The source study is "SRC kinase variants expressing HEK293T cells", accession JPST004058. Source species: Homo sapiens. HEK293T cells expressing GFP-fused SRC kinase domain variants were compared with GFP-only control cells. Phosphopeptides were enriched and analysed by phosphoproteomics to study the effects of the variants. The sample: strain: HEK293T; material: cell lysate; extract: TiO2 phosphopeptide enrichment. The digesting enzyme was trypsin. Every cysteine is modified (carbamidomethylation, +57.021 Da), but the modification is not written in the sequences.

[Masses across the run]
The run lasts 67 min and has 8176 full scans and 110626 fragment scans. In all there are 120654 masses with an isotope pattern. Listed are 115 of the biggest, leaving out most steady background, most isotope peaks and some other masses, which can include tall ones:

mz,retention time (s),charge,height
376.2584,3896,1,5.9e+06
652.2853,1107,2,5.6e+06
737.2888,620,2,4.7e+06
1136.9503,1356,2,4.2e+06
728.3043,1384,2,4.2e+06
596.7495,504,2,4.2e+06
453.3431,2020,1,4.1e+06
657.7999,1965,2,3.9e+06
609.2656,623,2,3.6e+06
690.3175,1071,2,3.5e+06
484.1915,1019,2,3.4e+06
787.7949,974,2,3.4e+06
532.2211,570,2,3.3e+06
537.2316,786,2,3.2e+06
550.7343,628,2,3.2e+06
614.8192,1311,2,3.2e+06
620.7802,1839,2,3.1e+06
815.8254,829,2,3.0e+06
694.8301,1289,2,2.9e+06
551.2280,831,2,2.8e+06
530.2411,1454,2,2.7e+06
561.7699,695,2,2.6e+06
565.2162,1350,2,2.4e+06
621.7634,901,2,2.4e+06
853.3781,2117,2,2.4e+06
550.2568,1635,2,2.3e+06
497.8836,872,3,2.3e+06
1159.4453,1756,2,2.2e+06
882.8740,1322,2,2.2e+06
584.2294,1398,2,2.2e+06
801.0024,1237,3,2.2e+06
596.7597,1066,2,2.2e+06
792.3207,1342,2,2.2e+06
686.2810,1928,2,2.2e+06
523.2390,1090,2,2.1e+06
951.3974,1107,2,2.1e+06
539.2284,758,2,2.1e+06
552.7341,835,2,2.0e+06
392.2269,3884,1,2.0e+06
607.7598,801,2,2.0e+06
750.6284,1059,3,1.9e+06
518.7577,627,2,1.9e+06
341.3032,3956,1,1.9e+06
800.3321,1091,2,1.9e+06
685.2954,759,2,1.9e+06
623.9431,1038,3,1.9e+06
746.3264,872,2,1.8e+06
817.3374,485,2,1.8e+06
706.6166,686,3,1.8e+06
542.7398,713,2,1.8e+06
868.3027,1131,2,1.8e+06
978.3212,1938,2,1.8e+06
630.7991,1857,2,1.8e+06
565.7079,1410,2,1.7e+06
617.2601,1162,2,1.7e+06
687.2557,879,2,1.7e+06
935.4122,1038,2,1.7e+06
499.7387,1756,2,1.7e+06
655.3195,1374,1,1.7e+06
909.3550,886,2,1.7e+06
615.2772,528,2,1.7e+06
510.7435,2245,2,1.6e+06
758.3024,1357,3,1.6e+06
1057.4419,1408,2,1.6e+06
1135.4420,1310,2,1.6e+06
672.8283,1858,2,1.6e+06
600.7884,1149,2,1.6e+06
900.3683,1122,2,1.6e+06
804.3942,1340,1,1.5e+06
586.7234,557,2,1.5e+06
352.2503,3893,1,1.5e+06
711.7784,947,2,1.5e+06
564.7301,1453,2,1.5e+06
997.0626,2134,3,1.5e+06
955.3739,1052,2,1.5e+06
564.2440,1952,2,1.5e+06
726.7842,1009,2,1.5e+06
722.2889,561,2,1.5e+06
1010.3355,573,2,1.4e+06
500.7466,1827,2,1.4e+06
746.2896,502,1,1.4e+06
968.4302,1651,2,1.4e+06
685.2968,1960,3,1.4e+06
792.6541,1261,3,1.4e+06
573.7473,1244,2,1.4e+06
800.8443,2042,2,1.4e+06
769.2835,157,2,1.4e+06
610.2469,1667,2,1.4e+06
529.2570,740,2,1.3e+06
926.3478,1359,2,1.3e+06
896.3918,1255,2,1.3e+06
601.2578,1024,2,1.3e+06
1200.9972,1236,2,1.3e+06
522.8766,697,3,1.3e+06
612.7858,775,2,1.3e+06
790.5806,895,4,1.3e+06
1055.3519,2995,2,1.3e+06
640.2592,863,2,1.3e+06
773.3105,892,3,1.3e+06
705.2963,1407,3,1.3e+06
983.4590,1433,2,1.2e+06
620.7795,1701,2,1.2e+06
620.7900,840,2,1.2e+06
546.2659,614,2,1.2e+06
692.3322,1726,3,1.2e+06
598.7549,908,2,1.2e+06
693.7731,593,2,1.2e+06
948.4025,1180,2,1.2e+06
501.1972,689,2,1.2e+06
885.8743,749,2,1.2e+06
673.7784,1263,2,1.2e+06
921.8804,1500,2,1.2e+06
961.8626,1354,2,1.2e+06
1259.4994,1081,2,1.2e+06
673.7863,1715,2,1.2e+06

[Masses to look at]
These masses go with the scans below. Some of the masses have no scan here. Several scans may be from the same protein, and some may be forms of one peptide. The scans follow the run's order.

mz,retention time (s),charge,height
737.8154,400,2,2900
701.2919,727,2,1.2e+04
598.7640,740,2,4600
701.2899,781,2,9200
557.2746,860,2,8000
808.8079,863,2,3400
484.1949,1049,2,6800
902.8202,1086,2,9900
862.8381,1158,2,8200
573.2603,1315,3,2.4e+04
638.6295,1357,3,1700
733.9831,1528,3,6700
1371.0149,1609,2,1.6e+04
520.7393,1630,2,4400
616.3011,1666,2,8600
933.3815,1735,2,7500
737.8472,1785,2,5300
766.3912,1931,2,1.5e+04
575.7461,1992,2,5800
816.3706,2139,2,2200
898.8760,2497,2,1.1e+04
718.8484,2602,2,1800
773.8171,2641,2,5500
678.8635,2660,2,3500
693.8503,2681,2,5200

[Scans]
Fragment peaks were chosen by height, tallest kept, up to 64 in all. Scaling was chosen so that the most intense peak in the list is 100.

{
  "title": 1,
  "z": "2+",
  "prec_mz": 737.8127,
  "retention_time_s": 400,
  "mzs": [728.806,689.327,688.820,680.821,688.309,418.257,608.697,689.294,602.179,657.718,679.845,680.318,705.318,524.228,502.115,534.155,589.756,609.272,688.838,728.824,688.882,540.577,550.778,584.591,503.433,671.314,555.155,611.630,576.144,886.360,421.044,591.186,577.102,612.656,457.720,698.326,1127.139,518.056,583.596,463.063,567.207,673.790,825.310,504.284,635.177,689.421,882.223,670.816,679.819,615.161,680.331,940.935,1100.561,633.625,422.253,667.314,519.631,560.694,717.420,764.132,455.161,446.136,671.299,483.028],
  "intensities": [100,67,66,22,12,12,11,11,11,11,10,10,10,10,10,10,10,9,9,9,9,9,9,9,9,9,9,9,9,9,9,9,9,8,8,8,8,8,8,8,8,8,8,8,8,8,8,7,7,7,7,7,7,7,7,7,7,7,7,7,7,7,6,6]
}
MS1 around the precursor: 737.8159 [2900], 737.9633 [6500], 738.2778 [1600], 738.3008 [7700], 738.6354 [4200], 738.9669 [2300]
Match: EES(+79.97)TSSGNVSNRK, 0.15; or EESTS(+79.97)SGNVSNRK, 0.15; or EESTSS(+79.97)GNVSNRK, 0.15; or EEST(+79.97)SSGNVSNRK, 0.10; or something else, 0.45
The peaks do not settle the modification site.
Annotation for the leading candidate: y4 504.284; p-H3PO4^2+ 688.820; p-H2O^2+ 728.806

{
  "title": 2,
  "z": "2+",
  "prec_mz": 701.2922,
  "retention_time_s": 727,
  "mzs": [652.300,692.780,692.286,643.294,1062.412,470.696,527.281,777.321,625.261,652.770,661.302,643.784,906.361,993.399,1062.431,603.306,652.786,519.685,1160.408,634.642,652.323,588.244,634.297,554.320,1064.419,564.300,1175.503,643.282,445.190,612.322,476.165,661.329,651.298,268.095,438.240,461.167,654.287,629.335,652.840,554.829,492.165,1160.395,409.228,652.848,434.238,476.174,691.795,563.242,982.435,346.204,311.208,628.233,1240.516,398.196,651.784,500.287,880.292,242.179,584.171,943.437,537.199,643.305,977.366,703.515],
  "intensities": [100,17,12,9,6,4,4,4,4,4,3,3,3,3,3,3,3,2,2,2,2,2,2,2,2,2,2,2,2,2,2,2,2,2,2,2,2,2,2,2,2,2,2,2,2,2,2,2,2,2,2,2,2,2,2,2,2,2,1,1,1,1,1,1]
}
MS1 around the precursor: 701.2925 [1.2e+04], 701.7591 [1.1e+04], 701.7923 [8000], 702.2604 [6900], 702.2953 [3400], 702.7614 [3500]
Match: KLS(+79.97)SETY(+79.97)SQAK, 0.85; or KLS(+79.97)SETYS(+79.97)QAK, 0.05
The peaks do not settle the modification site.
Annotation for the leading candidate: b3-H3PO4 311.208; b7-H2O^2+ 476.165; b8-H2O^2+ 519.685; b5-H3PO4 527.281; b5 625.261; b10^2+ 628.233; p-H3PO4^2+ 652.300; p-H2O^2+ 692.286; p-NH3^2+ 692.780; y6 777.321; y7 906.361; y8 993.399; y9-H3PO4 1062.412; y9 1160.395; y10-H3PO4 1175.503

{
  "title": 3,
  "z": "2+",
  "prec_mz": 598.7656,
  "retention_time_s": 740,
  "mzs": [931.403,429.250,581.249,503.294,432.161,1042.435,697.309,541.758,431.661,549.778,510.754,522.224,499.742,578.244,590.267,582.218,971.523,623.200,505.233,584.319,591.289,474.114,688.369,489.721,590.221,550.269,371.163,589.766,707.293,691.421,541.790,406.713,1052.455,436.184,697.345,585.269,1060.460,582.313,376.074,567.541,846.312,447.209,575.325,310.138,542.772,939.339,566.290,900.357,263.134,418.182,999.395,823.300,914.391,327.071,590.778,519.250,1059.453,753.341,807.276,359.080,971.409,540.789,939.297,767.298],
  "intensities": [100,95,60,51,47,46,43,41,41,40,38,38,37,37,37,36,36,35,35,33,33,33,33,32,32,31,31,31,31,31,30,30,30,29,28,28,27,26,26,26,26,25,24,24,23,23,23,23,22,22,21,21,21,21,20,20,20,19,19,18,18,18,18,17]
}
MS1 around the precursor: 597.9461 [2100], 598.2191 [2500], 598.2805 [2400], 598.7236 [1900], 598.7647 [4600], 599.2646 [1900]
Match: HQY(+79.97)NAQLSR, 0.99
Annotation: y4 503.294; p-H3PO4^2+ 549.778; p-H2O^2+ 589.766; p-H2O^2+ 13C 590.267; b4 623.200; y6 688.369; y7-NH3 914.391; y7 931.403; y8-NH3 1042.435; y8 1059.453

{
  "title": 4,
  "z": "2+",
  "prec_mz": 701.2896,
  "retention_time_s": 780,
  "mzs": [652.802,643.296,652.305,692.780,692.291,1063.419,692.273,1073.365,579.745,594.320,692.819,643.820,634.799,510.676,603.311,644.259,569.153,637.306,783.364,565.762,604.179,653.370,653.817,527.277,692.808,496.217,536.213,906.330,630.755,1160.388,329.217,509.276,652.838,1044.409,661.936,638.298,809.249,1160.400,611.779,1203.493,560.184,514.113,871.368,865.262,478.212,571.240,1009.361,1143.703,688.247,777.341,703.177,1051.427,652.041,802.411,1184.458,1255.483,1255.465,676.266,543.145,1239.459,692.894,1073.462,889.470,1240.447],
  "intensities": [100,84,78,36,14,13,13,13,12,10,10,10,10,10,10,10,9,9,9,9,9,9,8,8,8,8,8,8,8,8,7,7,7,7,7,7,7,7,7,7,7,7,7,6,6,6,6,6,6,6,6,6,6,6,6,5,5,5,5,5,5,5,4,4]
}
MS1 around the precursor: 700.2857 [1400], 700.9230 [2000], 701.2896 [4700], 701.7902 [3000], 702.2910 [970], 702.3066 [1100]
Match: KLSS(+79.97)ETY(+79.97)SQAK, 0.60; or KLSSET(+79.97)Y(+79.97)SQAK, 0.15; or KLSS(+79.97)ETYS(+79.97)QAK, 0.05; or KLSSETY(+79.97)S(+79.97)QAK, 0.05
The peaks do not settle the modification site.
Annotation for the leading candidate: b3 329.217; b4-H2O 478.212; b4 496.217; b5-H3PO4 527.277; p-H3PO4^2+ 652.305; p-H3PO4^2+ 13C 652.802; y5 676.266; p-H2O^2+ 692.291; p-NH3^2+ 692.780; b7-H3PO4 871.368; y8 1073.365; y9 1160.388; b10 1255.465

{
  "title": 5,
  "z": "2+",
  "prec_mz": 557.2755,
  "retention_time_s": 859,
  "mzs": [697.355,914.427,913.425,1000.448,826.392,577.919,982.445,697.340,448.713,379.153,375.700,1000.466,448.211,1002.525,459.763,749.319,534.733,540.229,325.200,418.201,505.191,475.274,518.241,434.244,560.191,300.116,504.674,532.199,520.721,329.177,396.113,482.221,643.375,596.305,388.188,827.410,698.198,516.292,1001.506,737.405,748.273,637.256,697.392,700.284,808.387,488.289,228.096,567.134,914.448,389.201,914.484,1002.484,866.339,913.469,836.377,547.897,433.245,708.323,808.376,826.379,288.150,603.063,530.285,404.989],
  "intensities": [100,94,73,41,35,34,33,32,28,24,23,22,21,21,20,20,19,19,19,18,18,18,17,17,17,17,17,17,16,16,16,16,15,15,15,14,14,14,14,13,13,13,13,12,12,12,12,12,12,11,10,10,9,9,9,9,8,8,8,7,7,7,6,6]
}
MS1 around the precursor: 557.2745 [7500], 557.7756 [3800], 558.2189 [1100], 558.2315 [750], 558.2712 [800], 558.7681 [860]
Match: LSSETYSQAK, 0.99
Annotation: b3 288.150; y3-NH3 329.177; y4 433.245; y8-H2O^2+ 448.211; b5 518.241; y5 596.305; y6 697.355; y7-H2O 808.387; y7 826.392; y8 913.425; y9-H2O 982.445; y9 1000.466

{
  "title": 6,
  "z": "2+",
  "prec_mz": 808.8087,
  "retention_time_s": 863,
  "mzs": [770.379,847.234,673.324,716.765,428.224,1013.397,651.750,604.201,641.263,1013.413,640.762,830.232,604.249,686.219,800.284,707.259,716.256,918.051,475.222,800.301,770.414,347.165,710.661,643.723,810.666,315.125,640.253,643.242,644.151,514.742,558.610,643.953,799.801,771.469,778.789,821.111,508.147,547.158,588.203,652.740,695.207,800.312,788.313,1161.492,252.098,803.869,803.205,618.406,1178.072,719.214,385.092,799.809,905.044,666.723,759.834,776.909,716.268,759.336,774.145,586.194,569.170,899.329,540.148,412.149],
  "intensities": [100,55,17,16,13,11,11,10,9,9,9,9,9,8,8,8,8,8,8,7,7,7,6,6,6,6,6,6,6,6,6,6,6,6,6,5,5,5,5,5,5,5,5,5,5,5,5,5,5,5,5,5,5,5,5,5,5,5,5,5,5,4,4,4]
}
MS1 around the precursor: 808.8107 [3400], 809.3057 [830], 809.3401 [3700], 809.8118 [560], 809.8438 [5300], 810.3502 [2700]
Match: GQECEY(+79.97)PPTQDGR, 0.99
Annotation: b3 315.125; y3 347.165; y4 475.222; b5-H2O 586.194; b5 604.201; y10-NH3^2+ 643.242; y10^2+ 651.750; y6 673.324; y11-H2O^2+ 707.259; y11^2+ 716.268; y7 770.379; p-H2O^2+ 799.801; p-NH3^2+ 800.301; b6 847.234; y8 1013.413

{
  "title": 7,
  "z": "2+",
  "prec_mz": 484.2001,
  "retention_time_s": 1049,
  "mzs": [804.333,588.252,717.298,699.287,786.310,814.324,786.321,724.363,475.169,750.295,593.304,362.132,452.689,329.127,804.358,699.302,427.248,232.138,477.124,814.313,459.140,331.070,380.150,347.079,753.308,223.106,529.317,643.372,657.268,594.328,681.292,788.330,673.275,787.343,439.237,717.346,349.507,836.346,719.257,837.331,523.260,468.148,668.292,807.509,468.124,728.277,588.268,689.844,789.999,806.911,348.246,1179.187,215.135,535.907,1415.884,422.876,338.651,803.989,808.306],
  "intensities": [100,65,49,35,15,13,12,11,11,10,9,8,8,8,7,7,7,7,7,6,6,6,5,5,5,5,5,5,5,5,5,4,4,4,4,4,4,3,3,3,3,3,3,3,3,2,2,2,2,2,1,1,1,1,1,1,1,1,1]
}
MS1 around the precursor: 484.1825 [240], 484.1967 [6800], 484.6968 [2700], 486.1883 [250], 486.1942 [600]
Match: YSELY(+79.97)GR, 0.99
Annotation: a2 223.106; y2 232.138; b3-H2O 362.132; b3 380.150; y3 475.169; y4 588.252; y5-H2O 699.287; y5 717.298; y6-H2O 786.321; y6 804.333

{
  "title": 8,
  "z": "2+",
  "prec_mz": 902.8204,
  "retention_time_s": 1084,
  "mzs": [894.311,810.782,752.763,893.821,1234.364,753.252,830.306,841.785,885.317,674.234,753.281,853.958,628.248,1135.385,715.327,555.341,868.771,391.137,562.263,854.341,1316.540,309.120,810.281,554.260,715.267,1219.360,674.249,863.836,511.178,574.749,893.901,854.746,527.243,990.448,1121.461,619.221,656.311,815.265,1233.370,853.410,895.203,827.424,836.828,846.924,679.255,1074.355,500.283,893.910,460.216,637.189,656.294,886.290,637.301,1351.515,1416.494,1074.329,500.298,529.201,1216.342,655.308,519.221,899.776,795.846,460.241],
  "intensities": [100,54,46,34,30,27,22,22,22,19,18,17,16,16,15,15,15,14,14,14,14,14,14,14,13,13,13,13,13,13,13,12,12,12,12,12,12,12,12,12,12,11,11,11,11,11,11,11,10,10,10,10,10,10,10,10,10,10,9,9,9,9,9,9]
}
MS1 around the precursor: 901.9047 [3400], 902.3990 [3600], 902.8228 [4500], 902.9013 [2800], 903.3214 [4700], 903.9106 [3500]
Match: NADGTICY(+79.97)DSTHY(+79.97)K, 0.40; or NADGTICYDS(+79.97)THY(+79.97)K, 0.20; or NADGTICY(+79.97)DST(+79.97)HYK, 0.15; or NADGTICY(+79.97)DS(+79.97)THYK, 0.10; or something else, 0.15
The peaks do not settle the modification site.
Annotation for the leading candidate: b6-H2O 554.260; y4 628.248; b7-NH3 715.267; y11^2+ 752.763; y12^2+ 810.281; y6 830.306; p-NH3^2+ 894.311; y8-NH3 1216.342; y8 1233.370

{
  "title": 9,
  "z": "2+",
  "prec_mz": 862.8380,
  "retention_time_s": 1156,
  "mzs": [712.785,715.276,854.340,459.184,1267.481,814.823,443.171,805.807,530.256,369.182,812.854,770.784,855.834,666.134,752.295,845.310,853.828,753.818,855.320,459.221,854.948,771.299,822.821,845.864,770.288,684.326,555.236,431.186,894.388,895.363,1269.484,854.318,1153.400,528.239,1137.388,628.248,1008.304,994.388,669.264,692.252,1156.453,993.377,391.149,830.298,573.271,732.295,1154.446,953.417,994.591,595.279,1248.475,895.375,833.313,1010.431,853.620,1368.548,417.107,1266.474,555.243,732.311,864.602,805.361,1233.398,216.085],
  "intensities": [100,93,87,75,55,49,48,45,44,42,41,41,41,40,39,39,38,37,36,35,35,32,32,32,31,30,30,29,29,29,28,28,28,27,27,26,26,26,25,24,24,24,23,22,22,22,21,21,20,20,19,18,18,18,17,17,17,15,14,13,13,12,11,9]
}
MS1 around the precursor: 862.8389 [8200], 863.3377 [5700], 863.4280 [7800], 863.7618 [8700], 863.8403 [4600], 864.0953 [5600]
Match: NADGTICYDSTHY(+79.97)K, 0.99
Annotation: a5 431.186; b5 459.184; b6-NH3 555.243; y4 628.248; y11^2+ 712.785; y5 715.276; b7 732.295; y12^2+ 770.288; y12^2+ 13C 770.784; y13^2+ 805.807; y6 830.298; p-H2O^2+ 853.828; p-NH3^2+ 854.318; b8 895.363; y7 993.377; y7 13C 994.388; y8 1153.400; y9-H2O 1248.475; y9 1266.474

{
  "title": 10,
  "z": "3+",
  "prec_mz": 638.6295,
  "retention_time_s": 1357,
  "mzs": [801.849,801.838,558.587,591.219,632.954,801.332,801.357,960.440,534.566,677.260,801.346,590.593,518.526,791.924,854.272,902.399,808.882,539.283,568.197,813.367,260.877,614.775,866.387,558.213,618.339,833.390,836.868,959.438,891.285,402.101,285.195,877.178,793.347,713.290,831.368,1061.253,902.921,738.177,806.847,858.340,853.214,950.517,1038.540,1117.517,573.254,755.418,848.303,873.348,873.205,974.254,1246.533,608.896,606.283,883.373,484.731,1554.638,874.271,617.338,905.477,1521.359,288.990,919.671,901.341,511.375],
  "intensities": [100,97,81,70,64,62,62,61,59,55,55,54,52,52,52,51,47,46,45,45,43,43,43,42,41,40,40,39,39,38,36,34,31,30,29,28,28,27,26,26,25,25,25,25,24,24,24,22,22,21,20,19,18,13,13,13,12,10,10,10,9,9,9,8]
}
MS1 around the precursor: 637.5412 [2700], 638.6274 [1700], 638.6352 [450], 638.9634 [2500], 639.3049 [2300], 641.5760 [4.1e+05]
Match: no peptide assigned

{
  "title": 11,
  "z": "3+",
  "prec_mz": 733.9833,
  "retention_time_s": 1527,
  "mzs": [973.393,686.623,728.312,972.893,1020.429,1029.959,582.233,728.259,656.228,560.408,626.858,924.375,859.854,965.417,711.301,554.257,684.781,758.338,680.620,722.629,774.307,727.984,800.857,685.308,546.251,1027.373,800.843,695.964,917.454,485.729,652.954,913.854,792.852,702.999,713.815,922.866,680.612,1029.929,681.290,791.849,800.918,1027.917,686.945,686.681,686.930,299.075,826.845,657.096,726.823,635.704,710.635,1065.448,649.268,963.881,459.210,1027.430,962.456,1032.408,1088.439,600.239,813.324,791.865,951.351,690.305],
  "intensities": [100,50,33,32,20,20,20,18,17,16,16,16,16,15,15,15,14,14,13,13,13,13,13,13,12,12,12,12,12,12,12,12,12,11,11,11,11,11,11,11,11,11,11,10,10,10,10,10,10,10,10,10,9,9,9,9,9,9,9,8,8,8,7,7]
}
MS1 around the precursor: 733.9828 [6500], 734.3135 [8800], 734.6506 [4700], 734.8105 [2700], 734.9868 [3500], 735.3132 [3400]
Match: AALTY(+79.97)SSGFDHHLGDQSGEK, 0.90
Annotation: y9^2+ 485.729; y10^2+ 554.257; b5-H2O 582.233; b5 600.239; y12^2+ 685.308; y18^3+ 686.623; y13^2+ 713.815; p-H2O^3+ 727.984; p-NH3^3+ 728.312; b7 774.307; y15-H2O^2+ 791.849; y15^2+ 800.857; b8-H2O 813.324; b15^2+ 826.845; y16-NH3^2+ 913.854; y17-H2O^2+ 963.881; y17^2+ 972.893; y18-H2O^2+ 1020.429; b19^2+ 1027.430

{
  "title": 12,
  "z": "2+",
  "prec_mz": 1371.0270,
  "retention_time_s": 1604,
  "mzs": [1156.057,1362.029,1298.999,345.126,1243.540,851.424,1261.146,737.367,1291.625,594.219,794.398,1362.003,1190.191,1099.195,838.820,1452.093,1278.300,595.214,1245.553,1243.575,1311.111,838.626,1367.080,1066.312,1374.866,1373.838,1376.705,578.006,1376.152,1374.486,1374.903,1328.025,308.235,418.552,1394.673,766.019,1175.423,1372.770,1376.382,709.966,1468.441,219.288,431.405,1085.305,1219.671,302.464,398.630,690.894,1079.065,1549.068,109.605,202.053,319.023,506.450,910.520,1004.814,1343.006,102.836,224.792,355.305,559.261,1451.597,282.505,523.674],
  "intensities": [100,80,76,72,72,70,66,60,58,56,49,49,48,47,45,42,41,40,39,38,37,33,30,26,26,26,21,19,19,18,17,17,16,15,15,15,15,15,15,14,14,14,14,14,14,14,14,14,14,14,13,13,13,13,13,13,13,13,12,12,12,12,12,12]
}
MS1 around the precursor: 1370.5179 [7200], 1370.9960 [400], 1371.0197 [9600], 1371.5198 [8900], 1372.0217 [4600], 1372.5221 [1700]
Match: not identified

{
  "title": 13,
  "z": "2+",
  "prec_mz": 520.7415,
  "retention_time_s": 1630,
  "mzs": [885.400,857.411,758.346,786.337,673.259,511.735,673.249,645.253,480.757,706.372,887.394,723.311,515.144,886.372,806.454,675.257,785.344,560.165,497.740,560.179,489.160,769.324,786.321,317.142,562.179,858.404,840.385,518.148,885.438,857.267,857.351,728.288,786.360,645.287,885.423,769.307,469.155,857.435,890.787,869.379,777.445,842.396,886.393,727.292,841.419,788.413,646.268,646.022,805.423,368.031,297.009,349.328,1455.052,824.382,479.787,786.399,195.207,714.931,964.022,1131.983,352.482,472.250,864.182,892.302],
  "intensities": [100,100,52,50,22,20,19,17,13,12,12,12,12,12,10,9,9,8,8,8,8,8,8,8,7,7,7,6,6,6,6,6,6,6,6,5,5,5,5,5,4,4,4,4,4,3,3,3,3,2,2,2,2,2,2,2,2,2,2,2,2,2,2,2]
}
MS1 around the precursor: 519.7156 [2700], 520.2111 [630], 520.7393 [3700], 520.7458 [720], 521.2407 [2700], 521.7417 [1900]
Match: RCY(+79.97)LLVH, 0.95
Annotation: p-H2O^2+ 511.735; b3 560.165; a4 645.253; b4 673.249; b5-NH3 769.307; b5 786.337; a6 857.411; b6 885.400

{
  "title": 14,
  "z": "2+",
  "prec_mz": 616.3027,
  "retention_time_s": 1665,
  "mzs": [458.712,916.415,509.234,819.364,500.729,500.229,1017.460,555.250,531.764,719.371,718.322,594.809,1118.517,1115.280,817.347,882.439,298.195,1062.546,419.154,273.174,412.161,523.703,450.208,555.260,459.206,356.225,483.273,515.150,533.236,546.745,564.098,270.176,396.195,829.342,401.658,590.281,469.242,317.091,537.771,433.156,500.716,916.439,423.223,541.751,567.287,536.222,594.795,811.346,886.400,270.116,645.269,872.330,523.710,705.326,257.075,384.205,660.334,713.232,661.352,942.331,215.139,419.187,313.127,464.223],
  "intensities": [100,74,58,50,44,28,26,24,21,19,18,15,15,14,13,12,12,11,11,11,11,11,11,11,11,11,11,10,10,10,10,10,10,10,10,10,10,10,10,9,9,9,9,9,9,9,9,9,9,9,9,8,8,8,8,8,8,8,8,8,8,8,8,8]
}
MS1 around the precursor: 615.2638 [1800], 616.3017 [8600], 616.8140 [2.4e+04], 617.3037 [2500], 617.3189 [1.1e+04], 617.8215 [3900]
Match: unidentified

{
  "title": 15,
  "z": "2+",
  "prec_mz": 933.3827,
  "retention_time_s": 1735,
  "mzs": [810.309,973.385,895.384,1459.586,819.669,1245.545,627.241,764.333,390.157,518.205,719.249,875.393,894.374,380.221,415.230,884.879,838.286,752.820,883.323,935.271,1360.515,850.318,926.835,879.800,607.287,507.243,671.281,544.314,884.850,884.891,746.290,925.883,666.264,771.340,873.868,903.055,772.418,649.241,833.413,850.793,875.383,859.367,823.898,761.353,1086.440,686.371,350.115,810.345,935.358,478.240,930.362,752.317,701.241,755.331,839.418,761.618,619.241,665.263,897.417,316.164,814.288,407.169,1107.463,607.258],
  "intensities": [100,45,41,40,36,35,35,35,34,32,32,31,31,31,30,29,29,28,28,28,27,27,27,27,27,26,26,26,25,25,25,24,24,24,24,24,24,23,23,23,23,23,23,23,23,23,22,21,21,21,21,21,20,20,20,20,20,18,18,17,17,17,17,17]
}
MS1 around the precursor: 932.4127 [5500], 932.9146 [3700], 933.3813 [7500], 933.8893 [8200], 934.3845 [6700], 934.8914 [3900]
Match: VFCVEEEDSESS(+79.97)LQK, 0.55; or VFCVEEEDSES(+79.97)SLQK, 0.40
The peaks do not settle the modification site.
Annotation for the leading candidate: b3 407.169; y5-H3PO4 544.314; b6 764.333; y6 771.340; y13^2+ 810.309; y8 973.385; y11 1360.515; y12 1459.586

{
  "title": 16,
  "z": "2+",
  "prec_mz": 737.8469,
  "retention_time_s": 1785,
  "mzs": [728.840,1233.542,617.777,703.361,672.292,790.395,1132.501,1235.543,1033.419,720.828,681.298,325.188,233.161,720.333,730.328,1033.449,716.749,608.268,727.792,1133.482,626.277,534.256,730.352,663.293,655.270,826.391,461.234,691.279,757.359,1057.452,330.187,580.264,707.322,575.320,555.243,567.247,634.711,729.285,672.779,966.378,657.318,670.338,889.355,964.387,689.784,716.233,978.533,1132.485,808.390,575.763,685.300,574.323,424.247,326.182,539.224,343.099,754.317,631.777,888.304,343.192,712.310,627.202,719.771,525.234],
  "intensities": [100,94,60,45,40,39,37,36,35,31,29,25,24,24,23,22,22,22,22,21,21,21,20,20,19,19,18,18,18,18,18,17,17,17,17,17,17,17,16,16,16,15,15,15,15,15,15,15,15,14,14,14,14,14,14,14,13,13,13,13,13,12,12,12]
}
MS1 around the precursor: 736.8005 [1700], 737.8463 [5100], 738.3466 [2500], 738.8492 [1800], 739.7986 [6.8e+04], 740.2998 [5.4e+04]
Match: LQTVY(+79.97)SELDQAK, 0.99
Annotation: b3-H2O 325.188; b3 343.192; b4-H2O 424.247; y4 461.234; y5 574.323; y10-H2O^2+ 608.268; y11-H2O^2+ 672.292; y11-NH3^2+ 672.779; y11^2+ 681.298; b5 685.300; y6 703.361; p-H2O^2+ 728.840; b6-H2O 754.317; y7 790.395; y8 1033.419; y9 1132.485; y10 1233.542

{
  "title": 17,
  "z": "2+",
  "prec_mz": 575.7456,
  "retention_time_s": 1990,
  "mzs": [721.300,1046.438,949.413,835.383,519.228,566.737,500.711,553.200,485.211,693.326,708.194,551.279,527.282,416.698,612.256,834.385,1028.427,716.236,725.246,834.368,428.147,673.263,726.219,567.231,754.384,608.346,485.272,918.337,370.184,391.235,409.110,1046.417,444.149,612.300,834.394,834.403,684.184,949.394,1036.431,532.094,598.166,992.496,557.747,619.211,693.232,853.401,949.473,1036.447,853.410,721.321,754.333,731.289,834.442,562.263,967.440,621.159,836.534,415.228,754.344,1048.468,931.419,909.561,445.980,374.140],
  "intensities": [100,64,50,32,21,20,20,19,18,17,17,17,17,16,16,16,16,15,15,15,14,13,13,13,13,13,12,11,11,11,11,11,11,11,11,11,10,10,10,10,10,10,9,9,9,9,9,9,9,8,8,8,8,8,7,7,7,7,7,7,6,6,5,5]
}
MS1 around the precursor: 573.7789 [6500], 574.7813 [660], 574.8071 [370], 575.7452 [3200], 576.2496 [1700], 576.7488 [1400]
Match: NSDLY(+79.97)SIMK, 0.98
Annotation: y3 391.235; p-H2O^2+ 566.737; p-NH3^2+ 567.231; y5 721.300; y6 834.385; y7 949.413; y8 1036.447

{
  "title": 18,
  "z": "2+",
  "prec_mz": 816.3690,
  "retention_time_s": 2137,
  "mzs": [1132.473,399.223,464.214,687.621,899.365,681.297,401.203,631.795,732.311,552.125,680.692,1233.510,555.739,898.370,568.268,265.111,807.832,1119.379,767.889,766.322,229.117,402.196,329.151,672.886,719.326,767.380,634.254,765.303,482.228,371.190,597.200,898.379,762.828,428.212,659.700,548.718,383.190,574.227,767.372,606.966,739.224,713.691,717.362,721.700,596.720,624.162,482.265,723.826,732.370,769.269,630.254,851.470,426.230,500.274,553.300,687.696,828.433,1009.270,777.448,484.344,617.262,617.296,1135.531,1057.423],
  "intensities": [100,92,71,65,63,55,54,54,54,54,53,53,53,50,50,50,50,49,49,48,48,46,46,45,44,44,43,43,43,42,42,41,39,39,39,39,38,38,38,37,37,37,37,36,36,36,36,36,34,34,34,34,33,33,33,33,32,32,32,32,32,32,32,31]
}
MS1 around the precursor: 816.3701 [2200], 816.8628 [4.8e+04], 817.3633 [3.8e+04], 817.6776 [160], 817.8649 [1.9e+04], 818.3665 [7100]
Match: GLEVTAYS(+79.97)PLGSSDR, 0.90
Annotation: b4 399.223; EVTA internal 401.203; y4 464.214; y9-H3PO4^2+ 482.228; b5-H2O 482.265; b5 500.274; b6-H2O 553.300; y11-H3PO4^2+ 568.268; y11^2+ 617.262; y6-NH3 617.296; p-H3PO4^2+ 767.380; y8 898.370; y10 1132.473; y11-H3PO4 1135.531; y11 1233.510

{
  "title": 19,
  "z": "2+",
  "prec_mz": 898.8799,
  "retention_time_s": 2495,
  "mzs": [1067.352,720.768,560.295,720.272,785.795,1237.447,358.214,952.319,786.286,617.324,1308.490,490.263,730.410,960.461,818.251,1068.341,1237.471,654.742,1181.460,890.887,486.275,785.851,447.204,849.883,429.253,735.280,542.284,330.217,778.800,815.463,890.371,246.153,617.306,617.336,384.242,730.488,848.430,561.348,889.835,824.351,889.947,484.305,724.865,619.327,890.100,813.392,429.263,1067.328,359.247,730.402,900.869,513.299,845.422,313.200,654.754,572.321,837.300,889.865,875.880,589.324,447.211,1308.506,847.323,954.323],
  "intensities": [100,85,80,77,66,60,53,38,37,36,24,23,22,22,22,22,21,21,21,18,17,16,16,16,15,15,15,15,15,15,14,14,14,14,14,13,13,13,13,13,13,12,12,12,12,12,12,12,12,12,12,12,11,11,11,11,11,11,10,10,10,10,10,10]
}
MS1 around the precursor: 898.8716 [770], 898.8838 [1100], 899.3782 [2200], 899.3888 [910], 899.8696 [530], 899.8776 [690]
Match: LLMMAGIDDCY(+79.97)TSAR, 0.98
Annotation: y2 246.153; a3 330.217; b3 358.214; LMMA internal 447.211; b5-H2O 542.284; b5 560.295; a6 589.324; b6 617.306; y11^2+ 654.754; y12^2+ 720.272; y12^2+ 13C 720.768; b7 730.402; y13^2+ 785.795; y6 837.300; b8 845.422; p-H3PO4^2+ 849.883; p-H2O^2+ 889.865; p-NH3^2+ 890.371; y7 952.319; b9 960.461; y8 1067.352; y10 1237.447; y11 1308.490

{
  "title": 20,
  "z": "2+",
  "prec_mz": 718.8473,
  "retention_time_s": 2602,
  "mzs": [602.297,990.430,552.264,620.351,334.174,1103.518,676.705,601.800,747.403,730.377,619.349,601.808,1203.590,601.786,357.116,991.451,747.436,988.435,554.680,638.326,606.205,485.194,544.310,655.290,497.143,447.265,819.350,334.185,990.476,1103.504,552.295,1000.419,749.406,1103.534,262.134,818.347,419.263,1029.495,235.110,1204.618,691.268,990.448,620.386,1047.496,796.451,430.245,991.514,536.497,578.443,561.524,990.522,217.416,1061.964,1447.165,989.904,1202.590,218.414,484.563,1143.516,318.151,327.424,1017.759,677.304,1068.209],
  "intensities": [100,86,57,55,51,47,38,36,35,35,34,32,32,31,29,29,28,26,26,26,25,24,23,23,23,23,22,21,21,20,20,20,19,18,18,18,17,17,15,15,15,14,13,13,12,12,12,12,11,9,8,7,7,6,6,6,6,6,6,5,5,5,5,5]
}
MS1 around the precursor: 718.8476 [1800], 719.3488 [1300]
Match: YAVLY(+79.97)QPLFDK, 0.99
Annotation: b2 235.110; b3 334.174; a4 419.263; b4 447.265; y8^2+ 552.264; y9^2+ 601.800; y5 619.349; y6-NH3 730.377; y6 747.403; b6 818.347; y7 990.430; y8 1103.518; y9 1202.590

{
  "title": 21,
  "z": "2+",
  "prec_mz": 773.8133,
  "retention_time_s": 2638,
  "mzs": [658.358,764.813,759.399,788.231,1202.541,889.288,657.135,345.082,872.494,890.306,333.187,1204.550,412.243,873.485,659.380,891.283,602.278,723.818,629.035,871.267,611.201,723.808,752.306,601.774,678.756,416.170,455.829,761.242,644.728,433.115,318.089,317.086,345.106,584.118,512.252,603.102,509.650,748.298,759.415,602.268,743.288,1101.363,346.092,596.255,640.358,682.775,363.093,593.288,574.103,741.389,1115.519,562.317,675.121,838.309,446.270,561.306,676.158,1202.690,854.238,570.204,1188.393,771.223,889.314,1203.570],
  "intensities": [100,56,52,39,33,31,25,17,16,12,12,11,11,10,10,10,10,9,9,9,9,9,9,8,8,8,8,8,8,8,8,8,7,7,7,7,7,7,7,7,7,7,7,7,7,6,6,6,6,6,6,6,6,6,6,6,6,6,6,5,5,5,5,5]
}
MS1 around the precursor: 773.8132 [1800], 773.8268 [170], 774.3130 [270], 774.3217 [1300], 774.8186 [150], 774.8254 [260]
Match: TY(+79.97)SY(+79.97)LTPDLWK, 0.90
Annotation: a2 317.086; y2 333.187; b2 345.082; y3 446.270; PDLW internal 512.252; y4 561.306; y9^2+ 601.774; y9^2+ 13C 602.278; y5-H2O 640.358; b4-H2O 657.135; y5 658.358; y6-H2O 741.389; y6 759.399; p-H2O^2+ 764.813; b5 788.231; b6-H2O 871.267; y7 872.494; b6 889.288; b8 1101.363; y8 1115.519; y9 1202.541

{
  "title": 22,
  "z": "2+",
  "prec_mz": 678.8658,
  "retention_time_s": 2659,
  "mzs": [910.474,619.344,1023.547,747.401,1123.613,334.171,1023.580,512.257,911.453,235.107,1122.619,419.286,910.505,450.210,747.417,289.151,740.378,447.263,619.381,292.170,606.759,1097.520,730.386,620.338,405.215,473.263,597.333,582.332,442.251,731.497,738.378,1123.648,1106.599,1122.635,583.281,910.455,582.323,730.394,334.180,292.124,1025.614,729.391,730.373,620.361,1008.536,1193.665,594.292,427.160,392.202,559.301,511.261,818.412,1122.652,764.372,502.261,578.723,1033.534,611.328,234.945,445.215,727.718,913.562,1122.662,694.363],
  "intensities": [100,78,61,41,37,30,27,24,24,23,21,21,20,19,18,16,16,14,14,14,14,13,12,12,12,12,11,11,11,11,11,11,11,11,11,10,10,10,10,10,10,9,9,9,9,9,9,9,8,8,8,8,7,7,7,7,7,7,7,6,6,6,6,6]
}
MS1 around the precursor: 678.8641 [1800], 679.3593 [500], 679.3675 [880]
Against scan 20, the neutral mass is about 79.96 Da lighter. The peaks in common include scan 20's b2, b3, b4, y5 and y6. Moved by the same mass: that scan's b6 to 738.378, y7 to 910.474, y8 to 1023.547, y9 to 1122.619.
Match: YAVLYQPLFDK, 0.99
Annotation: b2 235.107; b3 334.180; LYQ internal 405.215; b4 447.263; y10^2+ 597.333; y5 619.344; y6-H2O 729.391; y6-NH3 730.373; b6 738.378; y6 747.401; b7-NH3 818.412; y7 910.474; y8 1023.547; y9 1122.619; y10 1193.665

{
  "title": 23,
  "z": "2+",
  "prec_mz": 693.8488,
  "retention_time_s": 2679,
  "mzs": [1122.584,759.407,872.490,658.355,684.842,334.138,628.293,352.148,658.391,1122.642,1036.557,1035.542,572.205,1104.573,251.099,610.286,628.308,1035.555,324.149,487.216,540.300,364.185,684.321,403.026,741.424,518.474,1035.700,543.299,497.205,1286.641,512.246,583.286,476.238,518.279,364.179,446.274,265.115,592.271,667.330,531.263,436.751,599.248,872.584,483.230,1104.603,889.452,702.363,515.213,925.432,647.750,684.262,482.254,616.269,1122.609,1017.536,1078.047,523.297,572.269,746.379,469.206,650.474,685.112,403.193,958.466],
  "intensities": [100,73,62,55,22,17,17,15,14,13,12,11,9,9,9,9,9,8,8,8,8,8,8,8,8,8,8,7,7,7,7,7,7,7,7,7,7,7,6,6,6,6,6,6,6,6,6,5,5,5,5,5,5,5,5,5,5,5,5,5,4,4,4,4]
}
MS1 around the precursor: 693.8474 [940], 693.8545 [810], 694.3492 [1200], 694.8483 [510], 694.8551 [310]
Relative to scan 21, the neutral mass is about 159.93 Da lighter. The peaks in common include scan 21's y3, y5, y6 and y7. Moved by the same mass: that scan's b5 to 628.293.
Match: TYSYLTPDLWK, 0.99
Annotation: b2 265.115; b3-H2O 334.138; b3 352.148; SYL internal 364.185; y7^2+ 436.751; y3 446.274; a4 487.216; b4-H2O 497.205; b4 515.213; y8^2+ 518.279; y4-H2O 543.299; b5-H2O 610.286; b5 628.293; y5 658.355; p-H2O^2+ 684.842; y6 759.407; y7 872.490; y8-H2O 1017.536; y8 1035.555; y9-H2O 1104.573; y9 1122.584

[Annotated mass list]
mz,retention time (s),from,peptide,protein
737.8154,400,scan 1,EES(+79.97)TSSGNVSNRK (only a guess),"TCEA1, if the peptide is right"
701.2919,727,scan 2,KLS(+79.97)SETY(+79.97)SQAK (site uncertain),NSUN2
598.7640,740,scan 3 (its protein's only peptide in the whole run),HQY(+79.97)NAQLSR,TCHP (rests on one peptide)
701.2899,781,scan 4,KLSS(+79.97)ETY(+79.97)SQAK (site uncertain),NSUN2
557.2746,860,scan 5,LSSETYSQAK,NSUN2
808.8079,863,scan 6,GQECEY(+79.97)PPTQDGR,METAP2
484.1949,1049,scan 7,YSELY(+79.97)GR,TAF3
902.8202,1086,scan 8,NADGTICY(+79.97)DSTHY(+79.97)K (site uncertain),AKR1A1
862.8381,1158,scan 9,NADGTICYDSTHY(+79.97)K,AKR1A1
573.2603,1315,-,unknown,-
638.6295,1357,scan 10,unknown,-
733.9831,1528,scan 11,AALTY(+79.97)SSGFDHHLGDQSGEK,ZNF445
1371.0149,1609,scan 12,unknown,-
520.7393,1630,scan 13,RCY(+79.97)LLVH,NSUN2
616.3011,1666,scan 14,unknown,-
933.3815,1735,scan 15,VFCVEEEDSESS(+79.97)LQK (site uncertain),RRP1B
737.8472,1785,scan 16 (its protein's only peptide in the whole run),LQTVY(+79.97)SELDQAK,TRAIP (rests on one peptide)
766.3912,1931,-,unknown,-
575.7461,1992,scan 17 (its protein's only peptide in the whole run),NSDLY(+79.97)SIMK,AHR (rests on one peptide)
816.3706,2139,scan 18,GLEVTAYS(+79.97)PLGSSDR,AKR1A1
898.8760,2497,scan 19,LLMMAGIDDCY(+79.97)TSAR,RPS2
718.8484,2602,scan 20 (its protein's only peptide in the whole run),YAVLY(+79.97)QPLFDK,NAP1L1 (rests on one peptide)
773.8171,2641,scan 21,TY(+79.97)SY(+79.97)LTPDLWK,RPS2
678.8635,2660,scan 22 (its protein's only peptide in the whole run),YAVLYQPLFDK,NAP1L1 (rests on one peptide)
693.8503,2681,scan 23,TYSYLTPDLWK,RPS2

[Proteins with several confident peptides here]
- Scans 2, 4, 5 and 13: 3 peptides of RNA cytosine C(5)-methyltransferase NSUN2 (NSUN2, Q08J23). These scans cover residues 220-226 and 640-650 of its 767 residues.
- Scans 8, 9 and 18: 2 peptides of Aldo-keto reductase family 1 member A1 (AKR1A1, P14550). These scans cover residues 128-141 and 204-218 of its 325 residues.
- Scans 19, 21 and 23: 2 peptides of Small ribosomal subunit protein uS5 (RPS2, P15880). These scans cover residues 213-227 and 247-257 of its 293 residues.